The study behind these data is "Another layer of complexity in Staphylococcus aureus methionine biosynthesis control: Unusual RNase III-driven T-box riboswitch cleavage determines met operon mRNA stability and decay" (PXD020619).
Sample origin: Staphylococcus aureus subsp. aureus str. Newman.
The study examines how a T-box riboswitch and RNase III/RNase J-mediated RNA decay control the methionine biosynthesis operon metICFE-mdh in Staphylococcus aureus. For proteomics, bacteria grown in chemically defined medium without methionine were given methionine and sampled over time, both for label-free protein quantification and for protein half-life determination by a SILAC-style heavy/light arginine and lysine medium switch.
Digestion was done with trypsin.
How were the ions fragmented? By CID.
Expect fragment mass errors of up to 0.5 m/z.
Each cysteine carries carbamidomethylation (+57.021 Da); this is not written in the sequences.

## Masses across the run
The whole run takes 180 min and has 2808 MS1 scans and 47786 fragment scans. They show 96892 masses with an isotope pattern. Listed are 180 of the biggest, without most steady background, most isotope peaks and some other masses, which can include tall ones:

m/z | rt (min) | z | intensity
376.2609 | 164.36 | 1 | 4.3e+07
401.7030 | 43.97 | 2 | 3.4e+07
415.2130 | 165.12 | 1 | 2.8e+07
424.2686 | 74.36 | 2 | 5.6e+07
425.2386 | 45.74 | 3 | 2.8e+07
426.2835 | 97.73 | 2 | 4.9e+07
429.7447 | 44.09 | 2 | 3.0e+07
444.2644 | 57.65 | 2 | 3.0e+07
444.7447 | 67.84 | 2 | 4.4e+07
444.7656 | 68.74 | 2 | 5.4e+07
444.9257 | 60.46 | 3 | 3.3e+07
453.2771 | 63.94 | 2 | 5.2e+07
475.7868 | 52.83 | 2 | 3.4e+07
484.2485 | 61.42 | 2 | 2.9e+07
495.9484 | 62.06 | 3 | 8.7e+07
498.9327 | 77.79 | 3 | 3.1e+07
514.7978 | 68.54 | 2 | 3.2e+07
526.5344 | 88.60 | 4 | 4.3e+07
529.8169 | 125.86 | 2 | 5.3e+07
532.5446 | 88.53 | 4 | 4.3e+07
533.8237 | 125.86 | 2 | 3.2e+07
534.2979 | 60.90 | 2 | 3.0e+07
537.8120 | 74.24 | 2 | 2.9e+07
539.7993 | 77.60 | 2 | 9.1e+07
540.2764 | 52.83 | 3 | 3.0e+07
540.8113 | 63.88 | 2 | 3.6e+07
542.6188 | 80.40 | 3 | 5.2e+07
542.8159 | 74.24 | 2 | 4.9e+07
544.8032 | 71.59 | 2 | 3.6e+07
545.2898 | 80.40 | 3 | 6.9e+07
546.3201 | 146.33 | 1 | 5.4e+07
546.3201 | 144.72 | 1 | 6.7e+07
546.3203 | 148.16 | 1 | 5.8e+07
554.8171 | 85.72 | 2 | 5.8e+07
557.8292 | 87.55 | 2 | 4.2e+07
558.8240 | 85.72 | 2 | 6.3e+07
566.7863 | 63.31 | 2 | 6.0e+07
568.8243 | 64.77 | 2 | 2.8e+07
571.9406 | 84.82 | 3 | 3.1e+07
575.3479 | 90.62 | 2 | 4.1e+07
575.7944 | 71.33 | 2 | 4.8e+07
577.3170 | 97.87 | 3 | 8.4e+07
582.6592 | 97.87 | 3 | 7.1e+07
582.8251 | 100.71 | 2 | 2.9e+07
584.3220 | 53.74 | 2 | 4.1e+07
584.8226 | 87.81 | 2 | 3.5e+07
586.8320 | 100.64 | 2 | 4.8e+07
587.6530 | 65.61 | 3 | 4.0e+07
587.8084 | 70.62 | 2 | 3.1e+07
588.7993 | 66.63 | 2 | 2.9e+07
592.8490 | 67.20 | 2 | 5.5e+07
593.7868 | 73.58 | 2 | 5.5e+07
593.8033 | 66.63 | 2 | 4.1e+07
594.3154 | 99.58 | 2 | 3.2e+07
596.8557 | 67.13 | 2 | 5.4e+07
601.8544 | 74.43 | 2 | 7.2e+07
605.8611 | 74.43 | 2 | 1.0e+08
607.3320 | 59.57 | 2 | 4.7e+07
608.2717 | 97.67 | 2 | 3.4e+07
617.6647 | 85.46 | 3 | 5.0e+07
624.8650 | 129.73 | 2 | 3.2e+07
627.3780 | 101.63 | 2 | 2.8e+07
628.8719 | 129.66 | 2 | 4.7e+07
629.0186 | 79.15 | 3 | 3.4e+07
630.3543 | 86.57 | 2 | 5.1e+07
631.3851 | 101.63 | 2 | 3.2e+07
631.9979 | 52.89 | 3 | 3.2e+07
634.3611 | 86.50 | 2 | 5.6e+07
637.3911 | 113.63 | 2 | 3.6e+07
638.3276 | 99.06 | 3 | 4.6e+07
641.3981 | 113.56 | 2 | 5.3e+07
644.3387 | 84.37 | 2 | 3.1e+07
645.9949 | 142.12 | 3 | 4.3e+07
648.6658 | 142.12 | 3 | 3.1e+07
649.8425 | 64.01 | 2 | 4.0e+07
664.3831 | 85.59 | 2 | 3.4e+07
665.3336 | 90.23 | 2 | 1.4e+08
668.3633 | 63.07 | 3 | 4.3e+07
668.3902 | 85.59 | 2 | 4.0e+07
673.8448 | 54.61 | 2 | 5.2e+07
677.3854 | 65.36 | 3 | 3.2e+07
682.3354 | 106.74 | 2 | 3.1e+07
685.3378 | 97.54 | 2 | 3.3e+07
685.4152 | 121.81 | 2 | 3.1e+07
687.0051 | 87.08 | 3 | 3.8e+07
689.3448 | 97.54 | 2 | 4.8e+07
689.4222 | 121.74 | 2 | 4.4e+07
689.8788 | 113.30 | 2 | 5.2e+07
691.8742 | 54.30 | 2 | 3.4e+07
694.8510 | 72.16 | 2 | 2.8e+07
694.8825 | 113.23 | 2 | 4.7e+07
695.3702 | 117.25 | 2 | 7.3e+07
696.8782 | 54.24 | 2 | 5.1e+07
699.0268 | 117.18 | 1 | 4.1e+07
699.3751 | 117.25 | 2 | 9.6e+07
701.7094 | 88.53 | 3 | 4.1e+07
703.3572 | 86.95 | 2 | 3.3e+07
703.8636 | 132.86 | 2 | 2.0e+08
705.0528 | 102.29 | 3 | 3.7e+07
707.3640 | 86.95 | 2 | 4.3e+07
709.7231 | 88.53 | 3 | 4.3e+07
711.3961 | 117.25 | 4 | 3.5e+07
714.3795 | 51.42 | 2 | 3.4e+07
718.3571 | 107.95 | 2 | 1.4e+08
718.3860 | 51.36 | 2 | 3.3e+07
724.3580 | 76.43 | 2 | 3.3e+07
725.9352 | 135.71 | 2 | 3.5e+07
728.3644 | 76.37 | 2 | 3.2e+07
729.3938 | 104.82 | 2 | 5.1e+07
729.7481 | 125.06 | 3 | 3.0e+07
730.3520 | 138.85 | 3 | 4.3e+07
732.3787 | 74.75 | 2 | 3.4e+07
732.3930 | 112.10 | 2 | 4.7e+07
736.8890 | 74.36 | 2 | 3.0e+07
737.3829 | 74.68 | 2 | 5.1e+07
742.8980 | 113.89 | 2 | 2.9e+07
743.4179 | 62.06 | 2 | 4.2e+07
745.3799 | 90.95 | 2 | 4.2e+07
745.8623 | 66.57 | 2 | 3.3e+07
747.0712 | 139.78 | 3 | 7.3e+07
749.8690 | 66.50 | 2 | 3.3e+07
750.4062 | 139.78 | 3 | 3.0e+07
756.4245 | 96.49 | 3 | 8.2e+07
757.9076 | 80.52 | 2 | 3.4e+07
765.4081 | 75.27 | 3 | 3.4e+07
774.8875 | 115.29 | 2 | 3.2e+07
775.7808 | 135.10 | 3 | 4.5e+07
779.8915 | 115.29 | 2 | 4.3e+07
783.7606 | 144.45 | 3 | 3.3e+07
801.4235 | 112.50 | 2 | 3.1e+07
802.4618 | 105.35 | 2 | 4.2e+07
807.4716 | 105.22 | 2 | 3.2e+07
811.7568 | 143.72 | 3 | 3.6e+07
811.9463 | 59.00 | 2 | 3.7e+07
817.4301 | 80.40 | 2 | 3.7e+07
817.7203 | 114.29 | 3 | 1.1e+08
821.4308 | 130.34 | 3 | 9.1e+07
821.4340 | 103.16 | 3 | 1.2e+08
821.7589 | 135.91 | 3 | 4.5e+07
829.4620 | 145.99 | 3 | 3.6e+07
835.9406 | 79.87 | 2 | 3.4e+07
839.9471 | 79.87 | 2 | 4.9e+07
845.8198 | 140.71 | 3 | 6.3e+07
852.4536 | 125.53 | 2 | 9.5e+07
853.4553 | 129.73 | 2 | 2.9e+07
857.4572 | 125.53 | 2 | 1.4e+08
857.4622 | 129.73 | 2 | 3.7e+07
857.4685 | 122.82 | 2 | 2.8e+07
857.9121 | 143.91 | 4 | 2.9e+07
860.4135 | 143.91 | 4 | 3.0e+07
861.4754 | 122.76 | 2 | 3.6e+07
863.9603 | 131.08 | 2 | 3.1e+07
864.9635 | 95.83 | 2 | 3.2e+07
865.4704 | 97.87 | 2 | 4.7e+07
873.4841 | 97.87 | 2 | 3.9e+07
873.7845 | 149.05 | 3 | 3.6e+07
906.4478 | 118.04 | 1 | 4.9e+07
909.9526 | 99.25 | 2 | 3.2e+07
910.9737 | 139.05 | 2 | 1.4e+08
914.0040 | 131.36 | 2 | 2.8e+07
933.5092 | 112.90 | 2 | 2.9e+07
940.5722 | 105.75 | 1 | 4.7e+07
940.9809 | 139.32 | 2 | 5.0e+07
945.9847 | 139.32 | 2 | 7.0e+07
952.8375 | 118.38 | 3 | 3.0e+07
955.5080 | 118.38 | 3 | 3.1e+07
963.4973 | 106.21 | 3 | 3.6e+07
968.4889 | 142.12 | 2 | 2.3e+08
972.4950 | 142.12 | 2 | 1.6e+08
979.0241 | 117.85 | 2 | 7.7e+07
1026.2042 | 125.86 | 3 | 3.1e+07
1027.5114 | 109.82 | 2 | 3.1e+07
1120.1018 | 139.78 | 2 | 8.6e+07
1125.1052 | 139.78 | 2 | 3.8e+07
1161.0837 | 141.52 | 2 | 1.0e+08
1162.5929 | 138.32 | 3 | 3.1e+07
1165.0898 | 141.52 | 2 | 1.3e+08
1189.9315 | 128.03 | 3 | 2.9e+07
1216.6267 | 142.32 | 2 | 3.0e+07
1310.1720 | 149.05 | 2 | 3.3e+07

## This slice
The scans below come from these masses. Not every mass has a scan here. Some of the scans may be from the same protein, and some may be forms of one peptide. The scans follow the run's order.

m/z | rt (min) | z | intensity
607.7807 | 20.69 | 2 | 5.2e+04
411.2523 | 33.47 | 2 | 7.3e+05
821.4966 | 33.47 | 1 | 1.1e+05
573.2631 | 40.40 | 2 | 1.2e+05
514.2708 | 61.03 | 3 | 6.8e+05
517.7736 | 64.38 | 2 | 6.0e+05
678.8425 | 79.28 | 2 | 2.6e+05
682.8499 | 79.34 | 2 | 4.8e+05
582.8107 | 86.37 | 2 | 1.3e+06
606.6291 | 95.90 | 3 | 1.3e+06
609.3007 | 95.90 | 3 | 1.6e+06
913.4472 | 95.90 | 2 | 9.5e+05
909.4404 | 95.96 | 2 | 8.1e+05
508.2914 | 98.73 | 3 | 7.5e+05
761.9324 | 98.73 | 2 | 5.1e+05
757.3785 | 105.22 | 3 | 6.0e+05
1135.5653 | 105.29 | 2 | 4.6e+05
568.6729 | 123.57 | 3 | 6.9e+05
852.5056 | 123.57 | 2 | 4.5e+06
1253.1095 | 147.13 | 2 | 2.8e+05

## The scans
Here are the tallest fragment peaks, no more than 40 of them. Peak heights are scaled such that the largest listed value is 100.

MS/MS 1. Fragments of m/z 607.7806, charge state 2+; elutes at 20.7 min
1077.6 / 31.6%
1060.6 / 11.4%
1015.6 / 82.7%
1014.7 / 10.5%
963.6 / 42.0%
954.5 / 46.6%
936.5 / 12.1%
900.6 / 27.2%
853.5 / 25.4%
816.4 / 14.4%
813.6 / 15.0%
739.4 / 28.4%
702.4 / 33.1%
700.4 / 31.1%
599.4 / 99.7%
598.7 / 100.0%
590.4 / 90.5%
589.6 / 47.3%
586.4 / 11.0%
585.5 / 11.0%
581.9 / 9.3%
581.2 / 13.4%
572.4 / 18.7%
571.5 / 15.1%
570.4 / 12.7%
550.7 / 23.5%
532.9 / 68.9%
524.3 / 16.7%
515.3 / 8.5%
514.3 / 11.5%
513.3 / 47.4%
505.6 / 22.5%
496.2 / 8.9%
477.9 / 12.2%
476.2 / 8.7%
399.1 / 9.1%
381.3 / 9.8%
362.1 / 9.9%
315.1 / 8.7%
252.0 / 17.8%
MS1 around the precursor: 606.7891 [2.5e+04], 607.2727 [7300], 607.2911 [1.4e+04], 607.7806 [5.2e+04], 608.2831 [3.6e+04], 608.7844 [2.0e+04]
Interpreted peaks: 476.2: y4, 702.4: y6, 816.4: y7, 963.6: y8, 1077.6: y9, 513.3: b4, 739.4: b6, 853.5: b7, 954.5: b8, 477.9: b8 2+, 1060.6: y9-NH3, 381.3: b3-H2O, 496.2: b4-NH3, 936.5: b8-H2O, 598.7: p-H2O 2+, 514.3: b4 M+1
Proposed peptide: HNFNPENTKN (secure, 99%)

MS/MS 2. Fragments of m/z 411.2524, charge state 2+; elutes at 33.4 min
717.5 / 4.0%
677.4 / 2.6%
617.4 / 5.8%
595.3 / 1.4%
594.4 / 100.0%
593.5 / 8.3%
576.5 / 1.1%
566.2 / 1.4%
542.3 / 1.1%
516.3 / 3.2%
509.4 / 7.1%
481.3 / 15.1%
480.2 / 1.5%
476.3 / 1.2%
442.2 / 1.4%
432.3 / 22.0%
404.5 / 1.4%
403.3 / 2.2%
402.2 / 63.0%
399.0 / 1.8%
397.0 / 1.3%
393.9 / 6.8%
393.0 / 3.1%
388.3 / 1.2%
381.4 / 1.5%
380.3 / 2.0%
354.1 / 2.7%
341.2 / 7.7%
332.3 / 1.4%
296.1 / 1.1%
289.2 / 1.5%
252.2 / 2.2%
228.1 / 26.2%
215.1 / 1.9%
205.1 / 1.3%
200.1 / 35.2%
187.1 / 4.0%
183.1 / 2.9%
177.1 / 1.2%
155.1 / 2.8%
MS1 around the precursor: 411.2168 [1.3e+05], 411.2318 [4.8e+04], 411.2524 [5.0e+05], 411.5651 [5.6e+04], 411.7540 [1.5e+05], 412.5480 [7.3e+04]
Interpreted peaks: 155.1: y1, 252.2: y2, 481.3: y4, 594.4: y5, 354.1: y6 2+, 228.1: b2, 341.2: b3, 200.1: a2, 402.2: p-H2O 2+, 595.3: y5 M+1
Proposed peptide: NILTQPK[+8.0142] (secure, 99%)

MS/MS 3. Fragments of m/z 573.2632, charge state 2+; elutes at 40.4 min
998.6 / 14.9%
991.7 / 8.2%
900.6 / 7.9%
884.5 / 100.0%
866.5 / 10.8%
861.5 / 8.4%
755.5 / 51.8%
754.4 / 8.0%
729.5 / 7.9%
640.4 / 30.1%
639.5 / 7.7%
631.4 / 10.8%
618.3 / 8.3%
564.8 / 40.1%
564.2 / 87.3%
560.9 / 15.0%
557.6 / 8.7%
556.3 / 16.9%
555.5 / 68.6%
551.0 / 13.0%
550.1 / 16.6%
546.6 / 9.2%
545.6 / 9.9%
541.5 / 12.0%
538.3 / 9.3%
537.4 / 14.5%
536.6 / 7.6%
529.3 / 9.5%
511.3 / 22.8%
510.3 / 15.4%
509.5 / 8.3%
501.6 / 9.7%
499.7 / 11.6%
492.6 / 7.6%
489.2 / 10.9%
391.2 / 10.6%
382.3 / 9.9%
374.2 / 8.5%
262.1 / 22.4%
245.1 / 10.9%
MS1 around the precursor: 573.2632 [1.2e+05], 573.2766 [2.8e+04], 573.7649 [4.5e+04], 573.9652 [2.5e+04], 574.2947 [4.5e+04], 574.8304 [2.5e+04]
Interpreted peaks: 382.3: y3, 511.3: y4, 640.4: y5, 755.5: y6, 884.5: y7, 998.6: y8, 262.1: b2, 391.2: b3, 991.7: b8, 866.5: y7-H2O, 245.1: b2-NH3, 374.2: b3-NH3, 489.2: b4-NH3, 618.3: b5-NH3, 564.2: p-H2O 2+
Proposed peptide: FNEDEENLK[+8.0142] (secure, 99%)

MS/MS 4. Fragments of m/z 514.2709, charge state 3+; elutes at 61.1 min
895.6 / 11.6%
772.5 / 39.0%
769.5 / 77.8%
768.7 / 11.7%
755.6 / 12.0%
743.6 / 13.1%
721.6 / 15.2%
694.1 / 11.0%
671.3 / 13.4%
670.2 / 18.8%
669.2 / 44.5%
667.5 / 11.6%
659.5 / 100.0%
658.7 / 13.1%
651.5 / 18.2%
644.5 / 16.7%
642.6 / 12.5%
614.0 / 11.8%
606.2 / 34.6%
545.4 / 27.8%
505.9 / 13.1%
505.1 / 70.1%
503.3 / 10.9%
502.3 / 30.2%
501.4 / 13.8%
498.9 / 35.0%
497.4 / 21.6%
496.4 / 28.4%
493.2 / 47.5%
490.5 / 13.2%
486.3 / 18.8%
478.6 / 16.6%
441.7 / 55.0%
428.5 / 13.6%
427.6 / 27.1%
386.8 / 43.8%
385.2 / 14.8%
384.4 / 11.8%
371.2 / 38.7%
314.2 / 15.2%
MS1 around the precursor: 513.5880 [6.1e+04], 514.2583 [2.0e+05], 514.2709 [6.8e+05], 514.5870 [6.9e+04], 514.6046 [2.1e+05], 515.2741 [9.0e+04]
Interpreted peaks: 545.4: y4, 659.5: y5, 772.5: y6, 386.8: y6 2+, 606.2: b5, 769.5: b6, 385.2: b6 2+, 441.7: b7 2+, 498.9: b8 2+, 694.1: b11 2+ or y11-H2O 2+
Proposed peptide: K[+8.0142]QDEPYLNYNLK[+8.0142] (favoured, 70%)

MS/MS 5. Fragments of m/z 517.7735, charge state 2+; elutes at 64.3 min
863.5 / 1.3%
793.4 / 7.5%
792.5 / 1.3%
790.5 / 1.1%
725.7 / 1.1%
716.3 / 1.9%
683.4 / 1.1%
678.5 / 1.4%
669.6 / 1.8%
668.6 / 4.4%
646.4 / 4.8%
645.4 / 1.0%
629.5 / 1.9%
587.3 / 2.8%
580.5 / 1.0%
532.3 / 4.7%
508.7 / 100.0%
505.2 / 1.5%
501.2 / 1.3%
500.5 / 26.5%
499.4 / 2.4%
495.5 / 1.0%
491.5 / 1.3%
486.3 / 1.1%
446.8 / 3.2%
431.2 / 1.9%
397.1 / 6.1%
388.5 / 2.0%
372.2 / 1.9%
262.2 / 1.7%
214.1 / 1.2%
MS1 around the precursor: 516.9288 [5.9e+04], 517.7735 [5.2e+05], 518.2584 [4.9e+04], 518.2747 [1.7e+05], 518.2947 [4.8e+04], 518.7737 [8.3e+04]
Interpreted peaks: 532.3: y4, 646.4: y5, 793.4: y6, 397.1: y6 2+, 587.3: b5-NH3, 508.7: p-H2O 2+
Proposed peptide: QIFNTFEK[+8.0142] (secure, 99%)

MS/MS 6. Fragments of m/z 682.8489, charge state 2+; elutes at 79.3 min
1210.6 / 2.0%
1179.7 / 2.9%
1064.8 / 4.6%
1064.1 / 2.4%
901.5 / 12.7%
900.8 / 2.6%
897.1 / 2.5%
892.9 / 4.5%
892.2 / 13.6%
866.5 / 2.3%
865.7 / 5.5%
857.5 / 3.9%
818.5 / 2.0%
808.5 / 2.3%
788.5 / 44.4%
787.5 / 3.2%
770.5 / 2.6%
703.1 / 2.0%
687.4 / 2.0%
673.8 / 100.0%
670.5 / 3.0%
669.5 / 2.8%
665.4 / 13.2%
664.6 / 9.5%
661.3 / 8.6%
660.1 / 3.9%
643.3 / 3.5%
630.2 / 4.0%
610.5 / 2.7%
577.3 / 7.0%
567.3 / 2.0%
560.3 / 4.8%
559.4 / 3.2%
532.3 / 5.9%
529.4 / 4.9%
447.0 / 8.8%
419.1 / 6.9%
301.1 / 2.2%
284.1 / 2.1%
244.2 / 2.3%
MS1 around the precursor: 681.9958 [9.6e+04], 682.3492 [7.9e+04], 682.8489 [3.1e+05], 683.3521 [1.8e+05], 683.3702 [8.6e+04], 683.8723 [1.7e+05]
Interpreted peaks: 529.4: y4, 687.4: y6, 788.5: y7, 901.5: y8, 1064.8: y9, 1179.7: y10, 301.1: b3, 577.3: b5, 1210.6: b11, 669.5: y6-H2O, 770.5: y7-H2O, 284.1: b3-NH3, 447.0: b4-NH3, 559.4: b5-H2O, 560.3: b5-NH3, 661.3: b6-NH3, 818.5: b8-H2O, 808.5: a8, 673.8: p-H2O 2+
Proposed peptide: QGDYITGTFQVK[+8.0142] (secure, 99%)

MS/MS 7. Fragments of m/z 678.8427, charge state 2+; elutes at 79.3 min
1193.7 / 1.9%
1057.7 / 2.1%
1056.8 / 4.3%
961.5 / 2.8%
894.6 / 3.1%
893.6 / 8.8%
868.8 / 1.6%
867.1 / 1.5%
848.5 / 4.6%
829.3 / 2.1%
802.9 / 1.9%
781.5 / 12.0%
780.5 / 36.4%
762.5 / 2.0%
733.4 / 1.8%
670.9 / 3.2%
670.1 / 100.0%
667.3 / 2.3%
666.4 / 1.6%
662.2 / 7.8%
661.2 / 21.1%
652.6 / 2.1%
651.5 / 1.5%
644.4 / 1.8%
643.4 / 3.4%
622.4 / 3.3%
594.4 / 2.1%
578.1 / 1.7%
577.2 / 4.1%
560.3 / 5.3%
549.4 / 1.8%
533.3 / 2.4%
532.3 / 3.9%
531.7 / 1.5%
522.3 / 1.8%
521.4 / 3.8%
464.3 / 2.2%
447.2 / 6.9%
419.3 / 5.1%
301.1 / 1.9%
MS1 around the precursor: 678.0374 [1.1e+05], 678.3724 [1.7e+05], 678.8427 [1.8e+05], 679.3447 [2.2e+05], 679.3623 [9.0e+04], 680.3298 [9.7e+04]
Compared with scan 6, the neutral mass is about 8.01 Da lighter. Shared peaks include that scan's b5. Shifted by that mass: that scan's y4 to 521.4, y7 to 780.5, y8 to 893.6, y9 to 1056.8.
Interpreted peaks: 521.4: y4, 622.4: y5, 780.5: y7, 893.6: y8, 1056.8: y9, 464.3: b4, 577.2: b5, 762.5: y7-H2O, 447.2: b4-NH3, 560.3: b5-NH3, 661.2: b6-NH3, 1193.7: b11-NH3, 670.1: p-H2O 2+, 578.1: b5 M+1, 662.2: b6-NH3 M+1, 781.5: y7 M+1, 894.6: y8 M+1, 1057.7: y9 M+1
Proposed peptide: QGDYITGTFQVK (probable, 90%)

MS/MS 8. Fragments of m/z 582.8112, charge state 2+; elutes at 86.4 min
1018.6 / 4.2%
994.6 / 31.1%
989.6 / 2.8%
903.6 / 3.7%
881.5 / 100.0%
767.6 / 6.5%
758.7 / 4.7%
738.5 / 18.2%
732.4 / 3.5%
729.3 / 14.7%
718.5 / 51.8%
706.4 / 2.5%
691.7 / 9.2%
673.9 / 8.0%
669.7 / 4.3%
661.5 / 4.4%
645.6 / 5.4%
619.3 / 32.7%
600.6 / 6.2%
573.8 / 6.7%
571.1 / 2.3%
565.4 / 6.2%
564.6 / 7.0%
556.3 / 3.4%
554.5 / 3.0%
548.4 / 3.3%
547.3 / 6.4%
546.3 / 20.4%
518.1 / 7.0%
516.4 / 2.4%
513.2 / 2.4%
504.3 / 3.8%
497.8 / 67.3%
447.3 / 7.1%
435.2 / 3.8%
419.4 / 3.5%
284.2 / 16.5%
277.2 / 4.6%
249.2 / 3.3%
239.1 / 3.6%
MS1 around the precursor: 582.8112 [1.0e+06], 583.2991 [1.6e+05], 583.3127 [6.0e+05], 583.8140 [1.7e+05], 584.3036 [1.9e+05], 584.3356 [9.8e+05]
Interpreted peaks: 504.3: y4, 619.3: y5, 718.5: y6, 881.5: y7, 994.6: y8, 497.8: y8 2+, 554.5: y9 2+, 284.2: b3, 447.3: b4, 546.3: b5, 661.5: b6, 903.6: b8, 1018.6: b9, 419.4: a4, 547.3: b5 M+1
Proposed peptide: GIIYVDEIDK (secure, 99%)

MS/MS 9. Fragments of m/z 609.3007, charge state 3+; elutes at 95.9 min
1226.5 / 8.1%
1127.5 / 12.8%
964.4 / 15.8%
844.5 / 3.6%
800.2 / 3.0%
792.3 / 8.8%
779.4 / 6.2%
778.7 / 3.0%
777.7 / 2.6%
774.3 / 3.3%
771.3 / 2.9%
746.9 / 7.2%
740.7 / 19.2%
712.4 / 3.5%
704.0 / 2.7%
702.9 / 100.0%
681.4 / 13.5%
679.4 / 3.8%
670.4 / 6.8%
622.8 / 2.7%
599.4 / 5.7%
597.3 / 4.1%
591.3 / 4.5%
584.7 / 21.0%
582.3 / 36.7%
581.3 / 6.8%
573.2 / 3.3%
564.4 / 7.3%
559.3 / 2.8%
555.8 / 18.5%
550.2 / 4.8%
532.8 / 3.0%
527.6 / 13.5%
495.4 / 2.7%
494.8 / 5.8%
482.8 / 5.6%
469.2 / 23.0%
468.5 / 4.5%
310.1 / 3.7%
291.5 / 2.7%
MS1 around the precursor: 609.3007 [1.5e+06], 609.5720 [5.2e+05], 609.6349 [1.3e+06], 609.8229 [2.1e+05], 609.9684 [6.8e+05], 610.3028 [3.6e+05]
Interpreted peaks: 469.2: y4, 582.3: y5, 681.4: y6, 844.5: y7, 792.3: y13 2+, 573.2: b9 2+, 622.8: b10 2+, 679.4: b11 2+, 964.4: b8-H2O, 482.8: b8-H2O 2+, 1127.5: b9-H2O, 1226.5: b10-H2O, 670.4: b11-H2O 2+
Proposed peptide: EIMDHLNEYVIGQEK[+8.0142] (probable, 90%)

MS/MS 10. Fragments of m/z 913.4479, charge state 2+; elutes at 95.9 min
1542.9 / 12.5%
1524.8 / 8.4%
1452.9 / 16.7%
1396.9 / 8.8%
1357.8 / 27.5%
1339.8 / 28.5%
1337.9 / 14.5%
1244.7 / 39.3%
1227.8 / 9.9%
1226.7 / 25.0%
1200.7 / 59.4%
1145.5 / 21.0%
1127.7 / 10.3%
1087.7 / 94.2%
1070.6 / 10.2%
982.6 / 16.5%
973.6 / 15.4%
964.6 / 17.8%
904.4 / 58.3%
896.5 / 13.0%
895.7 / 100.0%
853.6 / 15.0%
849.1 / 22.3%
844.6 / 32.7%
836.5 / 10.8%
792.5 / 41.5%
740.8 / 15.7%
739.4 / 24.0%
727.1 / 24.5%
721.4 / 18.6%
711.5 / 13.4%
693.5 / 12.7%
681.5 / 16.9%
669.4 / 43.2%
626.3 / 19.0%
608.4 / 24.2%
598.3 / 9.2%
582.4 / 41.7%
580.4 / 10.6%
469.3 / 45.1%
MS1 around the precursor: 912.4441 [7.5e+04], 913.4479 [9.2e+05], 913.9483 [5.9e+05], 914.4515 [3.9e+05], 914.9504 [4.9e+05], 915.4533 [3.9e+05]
The same neutral mass as scan 9, at another charge and at about the same time. Recurring here: that scan's y4, y5, y6, y7 and y13 2+.
Interpreted peaks: 469.3: y4, 582.4: y5, 681.5: y6, 844.6: y7, 973.6: y8, 1087.7: y9, 1200.7: y10, 1337.9: y11, 669.4: y11 2+, 1452.9: y12, 727.1: y12 2+, 792.5: y13 2+, 849.1: y14 2+, 626.3: b5, 739.4: b6, 982.6: b8, 1145.5: b9, 1244.7: b10, 1357.8: b11, 1542.9: b13, 1070.6: y9-NH3, 608.4: b5-H2O, 721.4: b6-H2O, 836.5: b7-NH3, 964.6: b8-H2O, 1127.7: b9-H2O, 1226.7: b10-H2O, 1339.8: b11-H2O, 1524.8: b13-H2O, 598.3: a5, 711.5: a6, 904.4: p-H2O 2+, 1227.8: b10-H2O M+1
Proposed peptide: EIMDHLNEYVIGQEK[+8.0142] (secure, 99%)

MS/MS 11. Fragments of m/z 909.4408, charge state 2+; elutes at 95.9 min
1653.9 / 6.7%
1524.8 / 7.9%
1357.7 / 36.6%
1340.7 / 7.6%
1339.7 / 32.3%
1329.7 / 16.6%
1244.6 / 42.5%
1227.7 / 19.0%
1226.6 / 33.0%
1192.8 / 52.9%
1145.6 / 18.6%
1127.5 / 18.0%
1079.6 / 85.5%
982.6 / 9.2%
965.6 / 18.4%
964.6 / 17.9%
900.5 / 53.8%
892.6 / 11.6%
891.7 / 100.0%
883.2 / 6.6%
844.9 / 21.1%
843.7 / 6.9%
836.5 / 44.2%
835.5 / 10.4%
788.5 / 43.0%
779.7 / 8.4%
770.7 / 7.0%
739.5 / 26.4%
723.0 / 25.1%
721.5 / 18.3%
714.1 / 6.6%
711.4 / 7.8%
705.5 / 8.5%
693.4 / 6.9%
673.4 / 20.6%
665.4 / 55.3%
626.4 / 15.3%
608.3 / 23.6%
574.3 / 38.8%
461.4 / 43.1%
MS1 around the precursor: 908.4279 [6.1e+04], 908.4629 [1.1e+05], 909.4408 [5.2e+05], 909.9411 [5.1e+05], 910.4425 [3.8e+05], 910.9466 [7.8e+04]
Relative to scan 9, this peptide measures about 8.01 Da lighter. Moved by the same mass, divided by the ion's charge: scan 9's y4 to 461.4, y5 to 574.3, y6 to 673.4, y7 to 836.5, y13 2+ to 788.5.
Interpreted peaks: 461.4: y4, 574.3: y5, 673.4: y6, 836.5: y7, 965.6: y8, 1079.6: y9, 1192.8: y10, 1329.7: y11, 665.4: y11 2+, 723.0: y12 2+, 788.5: y13 2+, 844.9: y14 2+, 626.4: b5, 739.5: b6, 982.6: b8, 1145.6: b9, 1244.6: b10, 1357.7: b11, 714.1: y12-H2O 2+, 779.7: y13-H2O 2+, 608.3: b5-H2O, 721.5: b6-H2O, 835.5: b7-H2O, 964.6: b8-H2O, 1127.5: b9-H2O, 1226.6: b10-H2O, 1339.7: b11-H2O, 1524.8: b13-H2O, 1653.9: b14-H2O, 711.4: a6, 900.5: p-H2O 2+, 1227.7: b10-H2O M+1
Proposed peptide: EIMDHLNEYVIGQEK (secure, 99%)

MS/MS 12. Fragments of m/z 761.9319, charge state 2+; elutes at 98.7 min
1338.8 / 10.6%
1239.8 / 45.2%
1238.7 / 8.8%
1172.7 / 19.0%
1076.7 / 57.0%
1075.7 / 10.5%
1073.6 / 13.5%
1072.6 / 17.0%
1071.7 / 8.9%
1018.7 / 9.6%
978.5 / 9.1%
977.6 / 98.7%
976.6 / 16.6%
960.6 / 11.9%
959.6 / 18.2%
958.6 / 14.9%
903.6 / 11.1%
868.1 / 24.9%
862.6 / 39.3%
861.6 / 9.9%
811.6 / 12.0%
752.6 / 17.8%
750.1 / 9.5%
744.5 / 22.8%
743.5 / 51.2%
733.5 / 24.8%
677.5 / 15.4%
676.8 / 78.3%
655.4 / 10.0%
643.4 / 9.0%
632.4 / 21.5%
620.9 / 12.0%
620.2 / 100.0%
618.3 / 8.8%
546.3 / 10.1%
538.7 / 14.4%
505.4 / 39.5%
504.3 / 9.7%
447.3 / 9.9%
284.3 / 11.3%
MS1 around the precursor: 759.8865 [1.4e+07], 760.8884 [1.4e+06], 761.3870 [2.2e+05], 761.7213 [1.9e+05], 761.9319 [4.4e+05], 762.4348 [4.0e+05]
Against scan 8, the neutral mass is about 358.24 Da heavier. Recurring here: scan 8's b3, b4, b5, b8 and b9. Shifted by that mass, divided by the ion's charge: that scan's y4 to 862.6 (y7 here), y5 to 977.6 (y8 here), y6 to 1076.7 (y9 here), y7 to 1239.8 (y10 here), y8 2+ to 676.8 (y11 2+ here).
Interpreted peaks: 505.4: y4, 733.5: y6, 862.6: y7, 977.6: y8, 1076.7: y9, 1239.8: y10, 676.8: y11 2+, 284.3: b3, 447.3: b4, 546.3: b5, 903.6: b8, 1018.7: b9, 1338.8: b12, 959.6: y8-H2O, 643.4: b6-H2O, 620.2: y10 2+ or y5, 960.6: y8-H2O M+1, 978.5: y8 M+1
Proposed peptide: GIIYVDEIDK[+8.0142]IAR[+10.0083] (secure, 99%)

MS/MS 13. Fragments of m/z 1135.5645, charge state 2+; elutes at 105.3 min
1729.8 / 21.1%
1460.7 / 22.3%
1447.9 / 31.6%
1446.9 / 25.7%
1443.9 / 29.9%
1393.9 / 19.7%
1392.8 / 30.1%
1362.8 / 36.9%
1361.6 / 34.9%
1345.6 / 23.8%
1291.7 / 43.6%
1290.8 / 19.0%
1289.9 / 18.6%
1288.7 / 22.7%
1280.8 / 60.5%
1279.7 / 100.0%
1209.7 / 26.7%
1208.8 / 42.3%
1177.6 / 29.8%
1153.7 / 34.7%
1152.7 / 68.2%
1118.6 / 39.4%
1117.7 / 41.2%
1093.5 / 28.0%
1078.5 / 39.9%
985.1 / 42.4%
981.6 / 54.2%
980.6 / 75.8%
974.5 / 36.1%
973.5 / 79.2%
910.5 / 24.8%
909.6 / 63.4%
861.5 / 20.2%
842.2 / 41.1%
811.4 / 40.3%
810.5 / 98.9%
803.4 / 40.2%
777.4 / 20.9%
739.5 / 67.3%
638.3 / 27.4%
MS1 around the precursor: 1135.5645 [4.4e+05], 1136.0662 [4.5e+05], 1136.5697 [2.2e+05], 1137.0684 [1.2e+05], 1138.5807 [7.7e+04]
Interpreted peaks: 803.4: y7, 1152.7: y10, 1288.7: y11, 1446.9: y13, 985.1: y17 2+, 1078.5: y19 2+, 1729.8: b15, 638.3: y6-H2O, 1153.7: y10 M+1, 1289.9: y11 M+1
Proposed peptide: DADYVFLGTK[+8.0142]PHDFDALATR[+10.0083] (probable, 90%)

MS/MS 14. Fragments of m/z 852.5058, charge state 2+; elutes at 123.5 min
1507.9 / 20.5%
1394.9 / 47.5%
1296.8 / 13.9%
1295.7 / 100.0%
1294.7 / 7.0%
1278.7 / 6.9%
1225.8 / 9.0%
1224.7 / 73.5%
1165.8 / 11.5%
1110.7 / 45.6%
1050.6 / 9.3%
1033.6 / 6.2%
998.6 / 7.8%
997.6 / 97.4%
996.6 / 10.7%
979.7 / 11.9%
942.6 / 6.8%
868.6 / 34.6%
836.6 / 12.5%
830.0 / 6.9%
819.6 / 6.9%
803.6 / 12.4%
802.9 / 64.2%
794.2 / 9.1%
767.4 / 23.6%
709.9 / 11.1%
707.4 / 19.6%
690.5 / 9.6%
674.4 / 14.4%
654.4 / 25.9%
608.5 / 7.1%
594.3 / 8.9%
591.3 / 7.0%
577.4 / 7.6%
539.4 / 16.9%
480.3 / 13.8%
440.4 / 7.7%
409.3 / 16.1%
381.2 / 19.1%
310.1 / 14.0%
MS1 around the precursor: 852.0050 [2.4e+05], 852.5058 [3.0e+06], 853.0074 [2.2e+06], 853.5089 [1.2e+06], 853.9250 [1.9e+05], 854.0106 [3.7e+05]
Interpreted peaks: 440.4: y4, 539.4: y5, 654.4: y6, 767.4: y7, 868.6: y8, 997.6: y9, 1110.7: y10, 1224.7: y11, 1295.7: y12, 1394.9: y13, 1507.9: y14, 802.9: y15 2+, 310.1: b3, 409.3: b4, 480.3: b5, 594.3: b6, 707.4: b7, 836.6: b8, 1050.6: b10, 1165.8: b11, 1278.7: y12-NH3, 794.2: y15-H2O 2+, 577.4: b6-NH3, 690.5: b7-NH3, 819.6: b8-NH3, 1033.6: b10-NH3, 381.2: a4, 998.6: y9 M+1, 1225.8: y11 M+1, 1296.8: y12 M+1
Proposed peptide: VPIVANLETLDVTALK[+8.0142] (secure, 99%)

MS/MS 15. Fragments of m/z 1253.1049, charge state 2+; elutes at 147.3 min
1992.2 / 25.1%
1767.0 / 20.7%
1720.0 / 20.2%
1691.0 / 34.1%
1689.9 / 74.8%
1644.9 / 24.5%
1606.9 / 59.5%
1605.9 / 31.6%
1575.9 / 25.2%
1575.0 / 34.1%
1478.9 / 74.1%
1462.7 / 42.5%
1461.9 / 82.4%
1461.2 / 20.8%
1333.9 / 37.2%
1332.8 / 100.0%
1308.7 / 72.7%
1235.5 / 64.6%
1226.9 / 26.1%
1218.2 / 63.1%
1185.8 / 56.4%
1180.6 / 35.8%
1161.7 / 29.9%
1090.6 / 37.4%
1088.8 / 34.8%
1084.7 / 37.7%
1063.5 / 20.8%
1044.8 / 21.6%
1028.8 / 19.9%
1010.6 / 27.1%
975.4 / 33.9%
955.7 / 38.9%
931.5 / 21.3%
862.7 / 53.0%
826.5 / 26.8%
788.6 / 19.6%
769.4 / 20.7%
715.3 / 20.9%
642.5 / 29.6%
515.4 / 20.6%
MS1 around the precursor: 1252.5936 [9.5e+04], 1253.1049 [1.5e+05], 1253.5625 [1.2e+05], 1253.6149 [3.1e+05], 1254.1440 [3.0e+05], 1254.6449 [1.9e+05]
Interpreted peaks: 642.5: y6, 826.5: y8, 955.7: y9, 1084.7: y10, 1185.8: y11, 1332.8: y12, 1461.9: y13, 1575.0: y14, 1689.9: y15, 931.5: b8, 1044.8: b9, 1333.9: y12 M+1, 1462.7: y13 M+1, 1575.9: y14 M+1, 1691.0: y15 M+1
Proposed peptide: MLELDDVDLEFTEEALSAISEK[+8.0142] (probable, 90%)

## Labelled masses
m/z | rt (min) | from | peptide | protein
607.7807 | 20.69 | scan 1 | HNFNPENTKN | spsB
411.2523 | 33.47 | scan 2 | NILTQPK[+8.0142] | clpX
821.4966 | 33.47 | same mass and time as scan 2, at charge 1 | NILTQPK[+8.0142] | clpX
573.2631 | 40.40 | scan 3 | FNEDEENLK[+8.0142] | clpX
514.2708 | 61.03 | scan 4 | K[+8.0142]QDEPYLNYNLK[+8.0142] (uncertain) | spsB, if the peptide is right
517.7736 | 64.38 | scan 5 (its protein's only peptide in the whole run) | QIFNTFEK[+8.0142] | NWMN_0963 (rests on one peptide)
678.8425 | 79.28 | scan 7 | QGDYITGTFQVK | spsB
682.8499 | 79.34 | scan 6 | QGDYITGTFQVK[+8.0142] | spsB
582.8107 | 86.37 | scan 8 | GIIYVDEIDK | clpX
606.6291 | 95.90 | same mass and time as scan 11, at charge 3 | EIMDHLNEYVIGQEK | clpX
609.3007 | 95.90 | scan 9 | EIMDHLNEYVIGQEK[+8.0142] | clpX
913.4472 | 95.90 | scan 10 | EIMDHLNEYVIGQEK[+8.0142] | clpX
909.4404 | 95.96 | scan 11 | EIMDHLNEYVIGQEK | clpX
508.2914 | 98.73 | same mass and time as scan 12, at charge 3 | GIIYVDEIDK[+8.0142]IAR[+10.0083] | clpX
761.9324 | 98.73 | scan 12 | GIIYVDEIDK[+8.0142]IAR[+10.0083] | clpX
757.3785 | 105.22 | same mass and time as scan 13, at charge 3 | DADYVFLGTK[+8.0142]PHDFDALATR[+10.0083] | proC
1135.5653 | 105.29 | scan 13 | DADYVFLGTK[+8.0142]PHDFDALATR[+10.0083] | proC
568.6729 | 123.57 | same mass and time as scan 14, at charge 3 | VPIVANLETLDVTALK[+8.0142] | clpX
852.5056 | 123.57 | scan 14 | VPIVANLETLDVTALK[+8.0142] | clpX
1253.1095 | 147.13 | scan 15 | MLELDDVDLEFTEEALSAISEK[+8.0142] | clpX

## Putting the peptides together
- Scans 1, 6 and 7: 2 peptides of Signal peptidase IB (spsB, P0A070). These scans cover residues 114-125 and 182-191 of its 191 residues. Scan 4 may belong here too.
- Scans 2, 3, 8, 9, 10, 11, 12, 14 and 15: 7 peptides of ATP-dependent Clp protease ATP-binding subunit ClpX (clpX, A6QHK8). These scans cover residues 4-12, 66-80, 177-189, 302-324 and 334-355 of its 420 residues.